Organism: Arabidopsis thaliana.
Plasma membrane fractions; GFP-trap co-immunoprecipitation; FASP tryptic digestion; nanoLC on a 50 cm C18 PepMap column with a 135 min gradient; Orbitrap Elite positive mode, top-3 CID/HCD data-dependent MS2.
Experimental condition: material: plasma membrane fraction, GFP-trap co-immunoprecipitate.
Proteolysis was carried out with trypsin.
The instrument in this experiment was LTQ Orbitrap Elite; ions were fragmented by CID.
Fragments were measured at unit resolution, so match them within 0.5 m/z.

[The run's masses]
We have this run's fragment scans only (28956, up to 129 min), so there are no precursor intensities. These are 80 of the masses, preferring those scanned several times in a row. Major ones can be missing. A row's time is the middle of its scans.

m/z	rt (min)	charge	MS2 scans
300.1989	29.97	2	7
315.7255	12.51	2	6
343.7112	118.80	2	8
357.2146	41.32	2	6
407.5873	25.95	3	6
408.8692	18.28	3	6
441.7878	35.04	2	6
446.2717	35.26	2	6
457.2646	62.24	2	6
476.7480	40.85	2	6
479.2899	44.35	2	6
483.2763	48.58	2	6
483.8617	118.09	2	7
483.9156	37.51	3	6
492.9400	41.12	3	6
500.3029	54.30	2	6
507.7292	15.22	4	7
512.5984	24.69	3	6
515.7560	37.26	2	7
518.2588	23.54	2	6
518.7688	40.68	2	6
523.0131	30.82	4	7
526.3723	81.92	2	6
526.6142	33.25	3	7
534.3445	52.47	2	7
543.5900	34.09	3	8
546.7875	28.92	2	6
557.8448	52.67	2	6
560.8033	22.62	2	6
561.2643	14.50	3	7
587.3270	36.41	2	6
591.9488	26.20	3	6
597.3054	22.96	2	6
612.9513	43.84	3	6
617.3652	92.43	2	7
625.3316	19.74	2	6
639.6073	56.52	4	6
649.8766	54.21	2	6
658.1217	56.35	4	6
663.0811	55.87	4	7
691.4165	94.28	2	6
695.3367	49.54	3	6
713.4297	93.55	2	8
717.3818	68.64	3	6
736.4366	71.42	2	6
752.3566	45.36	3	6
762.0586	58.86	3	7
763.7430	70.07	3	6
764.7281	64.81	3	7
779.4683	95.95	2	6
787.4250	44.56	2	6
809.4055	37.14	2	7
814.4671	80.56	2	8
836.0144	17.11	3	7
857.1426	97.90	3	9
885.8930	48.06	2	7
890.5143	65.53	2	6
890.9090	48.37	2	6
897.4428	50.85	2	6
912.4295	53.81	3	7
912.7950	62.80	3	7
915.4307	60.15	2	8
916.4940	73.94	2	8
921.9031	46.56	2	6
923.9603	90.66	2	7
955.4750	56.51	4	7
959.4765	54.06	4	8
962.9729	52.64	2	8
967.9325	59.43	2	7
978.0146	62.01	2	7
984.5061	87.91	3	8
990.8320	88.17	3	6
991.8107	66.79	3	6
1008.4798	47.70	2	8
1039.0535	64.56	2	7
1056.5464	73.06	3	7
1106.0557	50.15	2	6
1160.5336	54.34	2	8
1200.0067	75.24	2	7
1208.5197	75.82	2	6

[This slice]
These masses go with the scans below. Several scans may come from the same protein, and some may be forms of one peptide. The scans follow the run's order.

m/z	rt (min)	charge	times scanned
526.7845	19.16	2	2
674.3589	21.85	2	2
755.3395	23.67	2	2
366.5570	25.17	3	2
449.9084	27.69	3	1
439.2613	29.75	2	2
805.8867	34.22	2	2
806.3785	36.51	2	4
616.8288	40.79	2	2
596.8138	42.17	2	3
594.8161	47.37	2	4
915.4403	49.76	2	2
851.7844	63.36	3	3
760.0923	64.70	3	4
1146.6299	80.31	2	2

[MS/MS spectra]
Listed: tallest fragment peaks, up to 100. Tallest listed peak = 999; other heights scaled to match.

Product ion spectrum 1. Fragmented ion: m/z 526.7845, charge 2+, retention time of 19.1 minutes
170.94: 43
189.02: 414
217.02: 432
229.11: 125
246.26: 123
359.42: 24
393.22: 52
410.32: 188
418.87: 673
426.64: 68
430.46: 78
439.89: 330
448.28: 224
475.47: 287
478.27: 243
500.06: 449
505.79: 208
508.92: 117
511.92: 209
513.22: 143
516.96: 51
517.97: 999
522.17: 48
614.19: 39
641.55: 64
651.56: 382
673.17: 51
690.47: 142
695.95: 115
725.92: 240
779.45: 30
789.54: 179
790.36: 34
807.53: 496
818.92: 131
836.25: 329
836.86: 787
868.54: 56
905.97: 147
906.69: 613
Annotated peaks: y3 359.42 | y5 651.56 | y7 836.86 | y7^2 418.87 | b2 217.02 | b7 807.53 | b8 906.69 | y2-17 229.11 | b5-18 513.22 | b7-18 789.54 | a2 189.02 | y2 or a3 246.26 | prec-18^2 517.97
Candidate: SEGKEYIVK (near certain, 99%)

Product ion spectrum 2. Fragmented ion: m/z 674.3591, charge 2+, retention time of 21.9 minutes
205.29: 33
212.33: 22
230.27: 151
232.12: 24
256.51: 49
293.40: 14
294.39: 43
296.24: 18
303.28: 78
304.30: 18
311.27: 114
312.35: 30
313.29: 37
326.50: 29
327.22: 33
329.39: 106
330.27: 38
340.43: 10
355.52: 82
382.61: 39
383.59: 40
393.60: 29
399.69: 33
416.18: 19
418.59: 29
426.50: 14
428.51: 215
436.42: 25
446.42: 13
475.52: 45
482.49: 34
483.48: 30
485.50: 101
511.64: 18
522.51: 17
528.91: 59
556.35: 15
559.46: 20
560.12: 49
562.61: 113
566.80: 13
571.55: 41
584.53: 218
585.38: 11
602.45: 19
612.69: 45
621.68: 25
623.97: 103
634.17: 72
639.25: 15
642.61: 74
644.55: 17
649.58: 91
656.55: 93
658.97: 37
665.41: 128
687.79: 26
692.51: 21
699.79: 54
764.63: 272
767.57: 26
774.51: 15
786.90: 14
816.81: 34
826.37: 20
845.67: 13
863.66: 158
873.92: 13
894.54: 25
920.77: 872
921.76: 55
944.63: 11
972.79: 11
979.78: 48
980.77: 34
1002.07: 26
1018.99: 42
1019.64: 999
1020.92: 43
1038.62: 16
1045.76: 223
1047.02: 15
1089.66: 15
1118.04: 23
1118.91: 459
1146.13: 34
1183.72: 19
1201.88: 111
Annotated peaks: y3 303.28 | y4 418.59 | y5 475.52 | y6 562.61 | y7 649.58 | y8 764.63 | y9 863.66 | y10 920.77 | y11 1019.64 | y12 1118.91 | y12^2 560.12 | y13^2 623.97 | b2 230.27 | b3 329.39 | b4 428.51 | b5 485.50 | b6 584.53 | b7 699.79 | b11 1045.76 | b13 1201.88 | b2-18 212.33 | b3-18 311.27 | prec-18^2 665.41 | b6 iso1 585.38 | y10 iso1 921.76
Candidate: TKVVGVDSSGDGVK (near certain, 99%)

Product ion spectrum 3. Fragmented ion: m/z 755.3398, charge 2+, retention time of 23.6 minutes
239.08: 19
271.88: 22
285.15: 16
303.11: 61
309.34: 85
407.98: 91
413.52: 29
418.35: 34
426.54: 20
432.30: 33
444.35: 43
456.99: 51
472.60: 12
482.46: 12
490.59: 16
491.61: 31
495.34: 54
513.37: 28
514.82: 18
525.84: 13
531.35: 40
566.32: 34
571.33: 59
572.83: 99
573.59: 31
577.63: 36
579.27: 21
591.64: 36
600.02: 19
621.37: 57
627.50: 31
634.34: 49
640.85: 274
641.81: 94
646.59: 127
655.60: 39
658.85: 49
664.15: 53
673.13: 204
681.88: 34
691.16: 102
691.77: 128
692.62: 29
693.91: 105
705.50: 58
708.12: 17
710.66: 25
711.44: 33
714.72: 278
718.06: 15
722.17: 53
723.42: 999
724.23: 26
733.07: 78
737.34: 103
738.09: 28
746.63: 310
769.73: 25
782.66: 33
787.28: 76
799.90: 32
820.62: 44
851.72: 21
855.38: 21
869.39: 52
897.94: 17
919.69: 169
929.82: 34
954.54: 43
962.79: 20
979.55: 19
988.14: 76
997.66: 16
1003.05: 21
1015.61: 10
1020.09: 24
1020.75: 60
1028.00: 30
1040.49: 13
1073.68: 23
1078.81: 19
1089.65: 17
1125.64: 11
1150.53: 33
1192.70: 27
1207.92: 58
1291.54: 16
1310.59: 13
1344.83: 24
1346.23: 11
Annotated peaks: y4 513.37 | y7 919.69 | y8 1020.75 | y11^2 655.60 | y12^2 691.16 | b6 591.64 | b9 997.66 | b11 1207.92 | b12 1344.83 | b12^2 673.13 | y9-18 1073.68 | y11-18^2 646.59 | prec-18^2 746.63
Candidate: EAAM(+15.99)ATYDKPIHM(+15.99) (near certain, 99%)

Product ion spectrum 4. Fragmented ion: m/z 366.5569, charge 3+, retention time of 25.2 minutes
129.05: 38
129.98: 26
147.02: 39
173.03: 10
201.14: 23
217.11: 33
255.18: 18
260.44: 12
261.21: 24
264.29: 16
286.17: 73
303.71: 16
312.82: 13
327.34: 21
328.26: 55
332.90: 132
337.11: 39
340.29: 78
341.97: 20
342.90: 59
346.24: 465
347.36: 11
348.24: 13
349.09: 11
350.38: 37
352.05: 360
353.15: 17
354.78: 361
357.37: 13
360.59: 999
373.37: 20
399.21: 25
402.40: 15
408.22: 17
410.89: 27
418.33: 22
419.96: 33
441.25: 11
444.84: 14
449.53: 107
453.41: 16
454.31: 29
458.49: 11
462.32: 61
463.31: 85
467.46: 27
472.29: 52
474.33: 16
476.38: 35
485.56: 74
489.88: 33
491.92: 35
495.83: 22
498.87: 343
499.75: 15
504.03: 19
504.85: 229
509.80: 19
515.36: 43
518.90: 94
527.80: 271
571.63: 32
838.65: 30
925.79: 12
Annotated peaks: y1 147.02 | y9^2 449.53 | b2 201.14 | b5 472.29 | b6^2 286.17 | b7^2 342.90 | b9 838.65 | b9^2 419.96 | b10^2 476.38 | y1-18 129.05 | b5-18 454.31 | b9-18^2 410.89 | b10-18^2 467.46 | prec-18^3 360.59
Candidate: ISVGDVLGPLK (very likely, 95%)

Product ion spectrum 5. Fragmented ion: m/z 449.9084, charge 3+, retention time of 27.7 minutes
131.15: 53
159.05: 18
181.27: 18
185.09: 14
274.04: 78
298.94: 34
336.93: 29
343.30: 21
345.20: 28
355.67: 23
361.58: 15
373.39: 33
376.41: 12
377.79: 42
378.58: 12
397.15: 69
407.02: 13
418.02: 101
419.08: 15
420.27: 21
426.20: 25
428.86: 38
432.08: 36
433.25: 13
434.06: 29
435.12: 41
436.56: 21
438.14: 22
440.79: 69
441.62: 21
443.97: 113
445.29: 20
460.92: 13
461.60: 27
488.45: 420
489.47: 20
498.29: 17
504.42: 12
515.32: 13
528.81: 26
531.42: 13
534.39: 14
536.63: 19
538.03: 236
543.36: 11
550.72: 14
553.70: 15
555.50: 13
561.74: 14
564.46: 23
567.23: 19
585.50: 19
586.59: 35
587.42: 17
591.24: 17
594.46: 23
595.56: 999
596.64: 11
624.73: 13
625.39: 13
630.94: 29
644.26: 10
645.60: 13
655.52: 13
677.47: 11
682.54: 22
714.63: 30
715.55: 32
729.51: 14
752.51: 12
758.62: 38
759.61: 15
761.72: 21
Annotated peaks: y4 461.60 | y10^2 538.03 | y11^2 595.56 | b4 373.39 | b8 758.62 | b8 iso1 759.61
Candidate: SADVASKVESQVK (near certain, 99%)

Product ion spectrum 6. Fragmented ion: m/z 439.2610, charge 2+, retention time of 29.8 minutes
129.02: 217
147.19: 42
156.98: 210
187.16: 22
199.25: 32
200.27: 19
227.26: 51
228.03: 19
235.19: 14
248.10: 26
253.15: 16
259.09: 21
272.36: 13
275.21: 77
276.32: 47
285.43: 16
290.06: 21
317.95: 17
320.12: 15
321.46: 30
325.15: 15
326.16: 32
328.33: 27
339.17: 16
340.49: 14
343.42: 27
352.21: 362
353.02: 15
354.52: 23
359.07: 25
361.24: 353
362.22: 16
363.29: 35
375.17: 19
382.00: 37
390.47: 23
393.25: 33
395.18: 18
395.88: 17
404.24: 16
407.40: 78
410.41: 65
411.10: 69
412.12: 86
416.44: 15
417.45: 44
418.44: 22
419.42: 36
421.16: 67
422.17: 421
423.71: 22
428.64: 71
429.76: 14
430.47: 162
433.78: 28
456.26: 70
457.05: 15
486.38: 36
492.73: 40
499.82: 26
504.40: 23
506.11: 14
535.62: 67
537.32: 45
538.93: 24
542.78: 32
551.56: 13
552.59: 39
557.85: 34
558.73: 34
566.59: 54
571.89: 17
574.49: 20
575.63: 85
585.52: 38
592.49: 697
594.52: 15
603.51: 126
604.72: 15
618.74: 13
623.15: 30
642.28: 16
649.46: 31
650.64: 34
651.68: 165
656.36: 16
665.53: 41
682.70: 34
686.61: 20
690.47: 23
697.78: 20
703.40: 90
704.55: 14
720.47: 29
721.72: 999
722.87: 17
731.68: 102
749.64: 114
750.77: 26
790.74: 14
Annotated peaks: y1 147.19 | y2 275.21 | y3 422.17 | y5 592.49 | y6 721.72 | y6^2 361.24 | b2 156.98 | b5 456.26 | b6 603.51 | b7 731.68 | a2 or y1-18 129.02 | y6-18 or a7 703.40 | prec-18^2 430.47 | y6 iso1 722.87
Candidate: GVEGLFKK (near certain, 99%)

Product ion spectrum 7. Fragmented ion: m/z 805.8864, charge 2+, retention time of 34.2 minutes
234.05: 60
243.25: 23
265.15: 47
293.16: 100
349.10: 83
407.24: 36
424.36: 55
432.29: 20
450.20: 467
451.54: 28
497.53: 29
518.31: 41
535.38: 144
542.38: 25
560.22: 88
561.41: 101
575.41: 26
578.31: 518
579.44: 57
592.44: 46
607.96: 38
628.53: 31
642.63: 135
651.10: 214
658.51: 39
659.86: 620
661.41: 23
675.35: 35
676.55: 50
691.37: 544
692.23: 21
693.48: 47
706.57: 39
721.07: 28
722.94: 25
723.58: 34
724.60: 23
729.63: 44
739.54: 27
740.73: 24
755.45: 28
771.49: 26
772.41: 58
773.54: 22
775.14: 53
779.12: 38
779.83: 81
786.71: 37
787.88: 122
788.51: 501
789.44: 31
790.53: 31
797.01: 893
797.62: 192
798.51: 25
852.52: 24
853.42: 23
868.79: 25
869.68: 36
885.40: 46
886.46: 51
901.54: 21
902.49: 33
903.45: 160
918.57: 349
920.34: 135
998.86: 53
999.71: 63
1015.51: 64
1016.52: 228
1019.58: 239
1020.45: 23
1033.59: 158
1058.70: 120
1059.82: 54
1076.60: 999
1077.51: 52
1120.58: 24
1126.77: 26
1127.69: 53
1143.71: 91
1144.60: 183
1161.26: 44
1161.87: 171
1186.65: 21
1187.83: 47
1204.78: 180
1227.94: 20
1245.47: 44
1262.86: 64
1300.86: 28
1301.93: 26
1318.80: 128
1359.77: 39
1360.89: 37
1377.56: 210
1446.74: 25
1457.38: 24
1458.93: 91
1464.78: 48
Annotated peaks: y2 234.05 | y3 349.10 | y4 450.20 | y5 578.31 | y6 691.37 | y8 918.57 | y9 1019.58 | y10 1076.60 | y11 1204.78 | y12 1318.80 | y12^2 659.86 | b2 293.16 | b3 407.24 | b4 535.38 | b5 592.44 | b6 693.48 | b8 920.34 | b9 1033.59 | b12 1377.56 | b13 1464.78 | y4-18 432.29 | y5-18 560.22 | y5-17 561.41 | y8-17 901.54 | y10-18 1058.70 | y11-18 1186.65 | y12-18^2 651.10 | b4-17 518.31 | b6-18 675.35 | b8-18 902.49 | b8-17 903.45 | b9-18 1015.51 | b9-17 1016.52 | b10-18 1143.71 | b10-17 1144.60 | b12-18 1359.77 | b13-18 1446.74 | a2 265.15 | prec-18^2 797.01 | y5 iso1 579.44 | y6 iso1 692.23 | y9 iso1 1020.45 | y10-18 iso1 1059.82 | y10 iso1 1077.51 | b12-18 iso1 1360.89
Candidate: YENQGTNLLQTDSK (near certain, 99%)

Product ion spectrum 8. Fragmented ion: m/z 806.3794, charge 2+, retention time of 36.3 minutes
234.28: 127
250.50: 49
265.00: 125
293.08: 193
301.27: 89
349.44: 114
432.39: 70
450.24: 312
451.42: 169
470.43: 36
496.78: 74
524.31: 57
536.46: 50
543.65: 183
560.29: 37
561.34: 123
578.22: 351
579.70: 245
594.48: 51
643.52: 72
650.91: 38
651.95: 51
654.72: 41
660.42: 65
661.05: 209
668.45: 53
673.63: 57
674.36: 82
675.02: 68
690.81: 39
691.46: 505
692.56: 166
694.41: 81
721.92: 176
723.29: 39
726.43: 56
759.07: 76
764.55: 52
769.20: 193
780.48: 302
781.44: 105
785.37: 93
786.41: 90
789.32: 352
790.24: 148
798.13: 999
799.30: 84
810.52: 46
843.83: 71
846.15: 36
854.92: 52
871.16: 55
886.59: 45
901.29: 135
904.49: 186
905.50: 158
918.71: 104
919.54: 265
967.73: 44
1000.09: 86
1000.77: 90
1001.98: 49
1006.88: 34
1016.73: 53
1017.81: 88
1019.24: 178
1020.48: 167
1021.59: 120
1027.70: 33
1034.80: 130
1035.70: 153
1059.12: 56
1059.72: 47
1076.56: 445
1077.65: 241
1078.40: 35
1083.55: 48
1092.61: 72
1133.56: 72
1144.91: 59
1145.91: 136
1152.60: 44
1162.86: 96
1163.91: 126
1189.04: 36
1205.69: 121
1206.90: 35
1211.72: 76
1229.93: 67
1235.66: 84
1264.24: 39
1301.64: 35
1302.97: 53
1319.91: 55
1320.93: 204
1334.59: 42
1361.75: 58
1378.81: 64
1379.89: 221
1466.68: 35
Against scan 7, this peptide measures about 0.99 Da heavier. Shared peaks include scan 7's b2, y2, y4, y5, y6 and y10.
Annotated peaks: y2 234.28 | y4 450.24 | y5 578.22 | y6 691.46 | y10 1076.56 | y11 1205.69 | y12^2 660.42 | b2 293.08 | y5-18 560.29 | y6-17 674.36 | y12-18 1301.64 | a2 265.00 | y6 iso1 692.56 | y10 iso1 1077.65
Candidate: YENQ(+0.98)GTNLLQTDSK (likely, 80%) or YEN(+0.98)QGTNLLQTDSK (long shot, 10%) or YENQGTN(+0.98)LLQTDSK (long shot, 10%)

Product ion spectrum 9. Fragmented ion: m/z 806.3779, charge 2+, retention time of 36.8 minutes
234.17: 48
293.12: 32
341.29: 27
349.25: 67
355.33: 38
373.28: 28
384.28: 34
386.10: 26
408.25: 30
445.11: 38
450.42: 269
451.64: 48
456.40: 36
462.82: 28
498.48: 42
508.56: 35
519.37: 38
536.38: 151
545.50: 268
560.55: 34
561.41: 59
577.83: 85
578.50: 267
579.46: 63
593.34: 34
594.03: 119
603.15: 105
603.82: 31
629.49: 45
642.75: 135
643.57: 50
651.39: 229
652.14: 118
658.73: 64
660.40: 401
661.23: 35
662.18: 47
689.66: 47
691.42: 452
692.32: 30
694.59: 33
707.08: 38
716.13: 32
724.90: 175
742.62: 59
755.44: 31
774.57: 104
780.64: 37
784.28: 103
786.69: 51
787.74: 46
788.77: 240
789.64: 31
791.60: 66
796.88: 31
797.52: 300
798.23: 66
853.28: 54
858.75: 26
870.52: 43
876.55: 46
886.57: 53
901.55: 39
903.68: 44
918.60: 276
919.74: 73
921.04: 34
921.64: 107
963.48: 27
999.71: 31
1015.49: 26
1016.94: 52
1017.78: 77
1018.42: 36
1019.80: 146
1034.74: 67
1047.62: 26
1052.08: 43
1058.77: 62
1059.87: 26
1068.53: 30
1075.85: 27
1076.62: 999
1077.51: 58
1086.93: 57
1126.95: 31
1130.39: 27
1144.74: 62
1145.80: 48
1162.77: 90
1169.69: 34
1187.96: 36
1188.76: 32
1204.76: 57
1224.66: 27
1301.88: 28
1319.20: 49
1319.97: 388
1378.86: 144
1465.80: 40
Relative to scan 7, this peptide measures about 0.98 Da heavier. Recurring here: that scan's y3, y4, y5, y6, y8, y9, y10 and y11.
Annotated peaks: y3 349.25 | y4 450.42 | y5 578.50 | y6 691.42 | y8 918.60 | y9 1019.80 | y10 1076.62 | y11 1204.76 | y11^2 603.15 | y12 1319.97 | y12^2 660.40 | y13^2 724.90 | b3 408.25 | b4 536.38 | b5 593.34 | b6 694.59 | b8 921.64 | b9 1034.74 | b10 1162.77 | b12 1378.86 | b13 1465.80 | y5-18 560.55 | y5-17 561.41 | y7-18 786.69 | y10-18 1058.77 | y11-18^2 594.03 | y12-18 1301.88 | b4-17 519.37 | b8-18 903.68 | b10-18 1144.74 | prec-18^2 797.52 | y5 iso1 579.46 | y6 iso1 692.32 | y8 iso1 919.74 | y10-18 iso1 1059.87 | y10 iso1 1077.51
Candidate: YEN(+0.98)QGTNLLQTDSK (very likely, 95%) or YENQ(+0.98)GTNLLQTDSK (long shot, 5%)

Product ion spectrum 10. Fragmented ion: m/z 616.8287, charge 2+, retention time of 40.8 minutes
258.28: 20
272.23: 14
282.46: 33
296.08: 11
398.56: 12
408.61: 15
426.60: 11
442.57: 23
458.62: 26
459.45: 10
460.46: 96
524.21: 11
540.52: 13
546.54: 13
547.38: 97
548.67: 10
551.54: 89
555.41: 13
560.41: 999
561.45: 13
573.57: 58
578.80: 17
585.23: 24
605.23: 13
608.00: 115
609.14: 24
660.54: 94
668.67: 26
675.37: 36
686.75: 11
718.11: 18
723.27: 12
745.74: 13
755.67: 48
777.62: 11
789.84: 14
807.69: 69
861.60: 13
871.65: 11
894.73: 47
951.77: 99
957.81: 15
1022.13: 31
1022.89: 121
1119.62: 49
Annotated peaks: y4 460.46 | y5 547.38 | y6 660.54 | y7 807.69 | y8 894.73 | y9 951.77 | y10 1022.89 | y11^2 560.41 | b3 282.46 | b6 573.57 | y4-18 442.57 | y11-18^2 551.54 | b7-18 668.67 | b8-18 755.67 | prec-18^2 608.00
Candidate: IPAGSFLSPSEK (near certain, 99%)

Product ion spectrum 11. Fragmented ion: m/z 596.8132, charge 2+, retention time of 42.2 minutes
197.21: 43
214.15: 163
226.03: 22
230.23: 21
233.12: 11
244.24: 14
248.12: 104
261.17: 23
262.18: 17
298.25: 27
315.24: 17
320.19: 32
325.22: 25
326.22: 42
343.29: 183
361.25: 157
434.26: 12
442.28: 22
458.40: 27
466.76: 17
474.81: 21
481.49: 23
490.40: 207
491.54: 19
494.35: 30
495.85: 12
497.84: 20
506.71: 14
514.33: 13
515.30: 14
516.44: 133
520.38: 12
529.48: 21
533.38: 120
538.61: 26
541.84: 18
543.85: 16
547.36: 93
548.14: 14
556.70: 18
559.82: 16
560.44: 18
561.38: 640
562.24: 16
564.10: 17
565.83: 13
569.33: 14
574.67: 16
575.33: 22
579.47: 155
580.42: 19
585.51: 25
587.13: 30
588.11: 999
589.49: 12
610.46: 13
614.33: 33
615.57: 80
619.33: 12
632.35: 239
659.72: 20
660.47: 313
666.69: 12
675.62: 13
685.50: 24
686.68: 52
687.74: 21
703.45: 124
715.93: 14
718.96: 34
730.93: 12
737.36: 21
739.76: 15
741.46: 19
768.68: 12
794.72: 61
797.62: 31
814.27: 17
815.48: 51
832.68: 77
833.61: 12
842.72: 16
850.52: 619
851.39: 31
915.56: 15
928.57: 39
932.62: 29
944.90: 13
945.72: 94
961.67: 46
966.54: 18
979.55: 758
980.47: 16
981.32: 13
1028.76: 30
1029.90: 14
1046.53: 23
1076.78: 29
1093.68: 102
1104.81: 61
Annotated peaks: y2 248.12 | y3 361.25 | y4 490.40 | y5 561.38 | y6 660.47 | y7 850.52 | y8 979.55 | y9 1093.68 | y9^2 547.36 | b2 214.15 | b4 533.38 | b5 632.35 | b6 703.45 | b8 945.72 | b9 1046.53 | y2-18 230.23 | b2-17 197.21 | b3-18 325.22 | b3-17 326.22 | b5-18 614.33 | b6-18 685.50 | b7-17 815.48 | b8-17 928.57 | b3 or y3-18 343.29 | prec-18^2 588.11 | y4 iso1 491.54 | y5 iso1 562.24 | y7 iso1 851.39 | y8 iso1 980.47
Candidate: VNEW(+3.99)VAEITK (very likely, 90%)

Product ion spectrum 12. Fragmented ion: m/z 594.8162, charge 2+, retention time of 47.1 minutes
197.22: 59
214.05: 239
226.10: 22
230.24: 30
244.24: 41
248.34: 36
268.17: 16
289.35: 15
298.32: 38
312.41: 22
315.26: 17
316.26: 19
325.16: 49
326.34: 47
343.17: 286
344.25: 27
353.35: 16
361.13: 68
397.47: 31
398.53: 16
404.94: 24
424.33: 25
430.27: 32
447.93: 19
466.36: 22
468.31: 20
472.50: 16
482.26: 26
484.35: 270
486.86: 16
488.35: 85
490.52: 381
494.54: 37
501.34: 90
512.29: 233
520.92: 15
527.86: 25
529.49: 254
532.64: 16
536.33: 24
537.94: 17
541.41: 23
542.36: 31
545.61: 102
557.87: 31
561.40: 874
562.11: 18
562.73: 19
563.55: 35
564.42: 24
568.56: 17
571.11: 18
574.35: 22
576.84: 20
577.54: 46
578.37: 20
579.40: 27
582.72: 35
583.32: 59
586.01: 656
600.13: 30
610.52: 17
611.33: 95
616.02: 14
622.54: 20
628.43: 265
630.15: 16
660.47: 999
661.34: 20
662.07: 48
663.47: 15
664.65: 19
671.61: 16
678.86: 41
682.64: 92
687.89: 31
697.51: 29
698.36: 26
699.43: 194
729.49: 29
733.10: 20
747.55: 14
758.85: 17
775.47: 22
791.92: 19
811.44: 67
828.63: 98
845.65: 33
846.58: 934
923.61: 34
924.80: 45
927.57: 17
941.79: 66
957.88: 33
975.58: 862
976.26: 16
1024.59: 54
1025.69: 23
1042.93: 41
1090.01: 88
Compared with scan 11, this peptide measures about 3.99 Da lighter. Shared peaks include that scan's b2, y2, y4, y5 and y6. Shifted by that mass: that scan's b4 to 529.49, b5 to 628.43, b6 to 699.43, y7 to 846.58, y8 to 975.58.
Annotated peaks: y2 248.34 | y4 490.52 | y5 561.40 | y6 660.47 | y7 846.58 | y8 975.58 | y8^2 488.35 | y9^2 545.61 | b2 214.05 | b3 343.17 | b4 529.49 | b5 628.43 | b6 699.43 | y2-18 230.24 | b2-17 197.22 | b3-18 325.16 | b4-17 512.29 | b5-17 611.33 | b7-17 811.44 | b8-18 923.61 | b9-18 1024.59 | a4 501.34 | b7 or y7-18 828.63 | prec-18^2 586.01 | y6 iso1 661.34
Candidate: VNEWVAEITK (near certain, 99%)

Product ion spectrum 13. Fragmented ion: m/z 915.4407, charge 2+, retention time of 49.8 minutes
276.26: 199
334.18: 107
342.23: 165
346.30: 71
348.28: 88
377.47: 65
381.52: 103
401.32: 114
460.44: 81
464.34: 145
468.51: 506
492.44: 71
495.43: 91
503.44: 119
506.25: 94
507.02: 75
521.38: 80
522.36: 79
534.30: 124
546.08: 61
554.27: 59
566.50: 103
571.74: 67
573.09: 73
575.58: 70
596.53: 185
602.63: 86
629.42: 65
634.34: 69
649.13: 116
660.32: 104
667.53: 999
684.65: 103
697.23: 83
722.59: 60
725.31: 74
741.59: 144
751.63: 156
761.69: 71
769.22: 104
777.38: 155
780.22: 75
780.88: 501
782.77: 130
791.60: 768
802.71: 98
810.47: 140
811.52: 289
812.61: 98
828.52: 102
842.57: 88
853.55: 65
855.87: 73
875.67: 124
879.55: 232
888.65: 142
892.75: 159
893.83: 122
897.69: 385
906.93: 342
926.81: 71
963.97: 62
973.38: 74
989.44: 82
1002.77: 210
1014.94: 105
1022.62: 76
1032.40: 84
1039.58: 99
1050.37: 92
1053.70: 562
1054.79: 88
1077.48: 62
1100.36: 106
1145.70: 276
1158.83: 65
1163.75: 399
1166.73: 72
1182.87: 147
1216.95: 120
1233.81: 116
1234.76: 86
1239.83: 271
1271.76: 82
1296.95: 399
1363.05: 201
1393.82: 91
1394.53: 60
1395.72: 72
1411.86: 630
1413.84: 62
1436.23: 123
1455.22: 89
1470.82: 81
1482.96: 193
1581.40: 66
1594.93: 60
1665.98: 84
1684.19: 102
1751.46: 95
Annotated peaks: y3 381.52 | y4 468.51 | y5 596.53 | y6 667.53 | y7 780.88 | y9 1053.70 | y10 1182.87 | y11 1239.83 | y12 1296.95 | y12^2 649.13 | y13 1411.86 | y14 1482.96 | y15^2 791.60 | b3 348.28 | b5 534.30 | b8 777.38 | b11 1163.75 | b13 1363.05 | y8-18 875.67 | y13-18 1393.82 | b4-18 401.32 | b11-18 1145.70 | b15-18 1594.93 | b16-18 1665.98 | a10 1022.62 | prec-18^2 906.93 | y9 iso1 1054.79
Candidate: TFVADGGEC(+57.02)LIAQSYAK (near certain, 99%)

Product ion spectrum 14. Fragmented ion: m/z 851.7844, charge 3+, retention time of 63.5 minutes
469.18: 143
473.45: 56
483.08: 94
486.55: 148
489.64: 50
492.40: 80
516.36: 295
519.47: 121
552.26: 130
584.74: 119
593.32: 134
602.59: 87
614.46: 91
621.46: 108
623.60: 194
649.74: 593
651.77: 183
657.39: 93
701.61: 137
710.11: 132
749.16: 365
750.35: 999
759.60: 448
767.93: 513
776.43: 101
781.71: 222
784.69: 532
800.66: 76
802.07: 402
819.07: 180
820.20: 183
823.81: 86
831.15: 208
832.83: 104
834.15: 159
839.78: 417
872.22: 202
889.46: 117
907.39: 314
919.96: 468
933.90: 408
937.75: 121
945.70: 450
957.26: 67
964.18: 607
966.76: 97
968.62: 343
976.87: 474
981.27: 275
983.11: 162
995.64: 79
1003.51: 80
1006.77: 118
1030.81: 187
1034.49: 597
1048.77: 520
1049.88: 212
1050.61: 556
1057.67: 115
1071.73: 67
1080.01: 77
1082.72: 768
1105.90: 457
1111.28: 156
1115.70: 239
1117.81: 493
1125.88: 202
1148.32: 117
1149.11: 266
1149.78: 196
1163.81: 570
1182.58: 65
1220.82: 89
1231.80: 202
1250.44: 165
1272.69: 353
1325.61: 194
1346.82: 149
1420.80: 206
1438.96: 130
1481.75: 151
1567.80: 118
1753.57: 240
Annotated peaks: y6 602.59 | y7 701.61 | y8 800.66 | y11 1115.70 | y23^2 1163.81 | y24^2 1220.82 | b5 552.26 | b10 995.64 | b13 1325.61 | b15 1567.80 | b15^2 784.69 | b16^2 820.20 | b19^2 976.87 | b21^2 1082.72 | y19-18^2 957.26
Candidate: LIVEPAEGGEQTTLEADVVLVSAGR (very likely, 90%)

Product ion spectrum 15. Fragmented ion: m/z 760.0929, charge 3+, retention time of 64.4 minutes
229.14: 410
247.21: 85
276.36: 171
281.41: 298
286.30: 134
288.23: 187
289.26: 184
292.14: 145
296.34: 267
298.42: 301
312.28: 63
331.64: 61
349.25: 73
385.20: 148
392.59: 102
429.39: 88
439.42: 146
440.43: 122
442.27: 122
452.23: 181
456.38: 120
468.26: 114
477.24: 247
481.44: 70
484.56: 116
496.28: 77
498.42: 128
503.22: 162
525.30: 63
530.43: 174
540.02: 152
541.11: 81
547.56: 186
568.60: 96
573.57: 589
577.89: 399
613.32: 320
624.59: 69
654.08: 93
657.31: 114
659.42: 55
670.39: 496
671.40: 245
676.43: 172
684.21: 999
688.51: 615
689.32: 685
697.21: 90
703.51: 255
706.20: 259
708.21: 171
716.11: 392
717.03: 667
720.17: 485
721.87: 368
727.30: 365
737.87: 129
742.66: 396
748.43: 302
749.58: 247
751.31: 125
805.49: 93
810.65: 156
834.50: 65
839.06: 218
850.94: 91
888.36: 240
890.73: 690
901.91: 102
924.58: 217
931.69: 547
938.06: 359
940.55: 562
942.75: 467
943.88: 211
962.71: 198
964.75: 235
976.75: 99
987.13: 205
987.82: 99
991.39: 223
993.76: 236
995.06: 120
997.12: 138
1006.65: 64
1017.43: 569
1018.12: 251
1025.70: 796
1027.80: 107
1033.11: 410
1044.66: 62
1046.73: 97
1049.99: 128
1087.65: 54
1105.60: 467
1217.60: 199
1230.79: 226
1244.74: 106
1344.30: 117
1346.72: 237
Annotated peaks: y3 349.25 | y8^2 456.38 | y13^2 676.43 | y14^2 720.17 | b5 525.30 | b6 624.59 | y6 or b15^2 684.21 | y15^2 or b16^2 748.43
Candidate: LAVQLVTGGSGVNAVKVTYASSR with an M+1 precursor (toss-up, 50%) or ALLSPAALIAQNAGVEGEVVVEK (long shot, 5%)

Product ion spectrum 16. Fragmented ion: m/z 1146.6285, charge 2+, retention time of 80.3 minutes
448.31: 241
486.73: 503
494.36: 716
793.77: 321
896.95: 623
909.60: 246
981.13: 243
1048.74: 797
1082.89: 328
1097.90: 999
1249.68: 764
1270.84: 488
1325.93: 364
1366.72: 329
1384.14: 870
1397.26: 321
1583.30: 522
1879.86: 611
Annotated peaks: y4 494.36 | y8 909.60 | y11 1249.68 | y14 1583.30 | y17 1879.86 | b12 1270.84 | b13 1384.14
Candidate: GIIEPISSVFINLVNSDYIAK (very likely, 90%)

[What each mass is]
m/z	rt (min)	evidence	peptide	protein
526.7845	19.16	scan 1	SEGKEYIVK	ENGD-2
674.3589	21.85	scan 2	TKVVGVDSSGDGVK	LPD2
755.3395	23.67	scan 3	EAAM(+15.99)ATYDKPIHM(+15.99)	LPD2
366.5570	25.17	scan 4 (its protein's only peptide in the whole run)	ISVGDVLGPLK	CYP712A1 (rests on one peptide)
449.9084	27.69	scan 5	SADVASKVESQVK	ASP2
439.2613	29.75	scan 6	GVEGLFKK	LPD2
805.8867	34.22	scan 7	YENQGTNLLQTDSK	GSTF2
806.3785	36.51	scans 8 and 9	YEN(+0.98)QGTNLLQTDSK (site uncertain)	GSTF2
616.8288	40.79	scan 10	IPAGSFLSPSEK	OXP1
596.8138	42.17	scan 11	VNEW(+3.99)VAEITK	GSTF2 (or a close relative)
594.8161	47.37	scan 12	VNEWVAEITK	GSTF2 (or a close relative)
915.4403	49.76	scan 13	TFVADGGEC(+57.02)LIAQSYAK	ASP2
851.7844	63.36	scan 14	LIVEPAEGGEQTTLEADVVLVSAGR	LPD2
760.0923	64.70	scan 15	LAVQLVTGGSGVNAVKVTYASSR with an M+1 precursor (only a guess)	PGDH3, if the peptide is right
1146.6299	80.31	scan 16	GIIEPISSVFINLVNSDYIAK	PGDH3

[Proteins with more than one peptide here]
- Scans 2, 3, 6 and 14: 4 peptides of Dihydrolipoyl dehydrogenase 2, mitochondrial (LPD2, Q9M5K2). These scans cover residues 138-145, 276-314 and 495-507 of its 507 residues.
- Scans 5 and 13: 2 peptides of Aspartate aminotransferase, cytoplasmic isozyme 1 (ASP2, P46645). These scans cover residues 235-251 and 269-281 of its 405 residues.
- Scans 7, 8, 9, 11 and 12: 2 peptides of Glutathione S-transferase F2 (GSTF2, P46422). These scans cover residues 79-92 and 195-204 of its 212 residues. 1 of the peptides could also come from a close relative.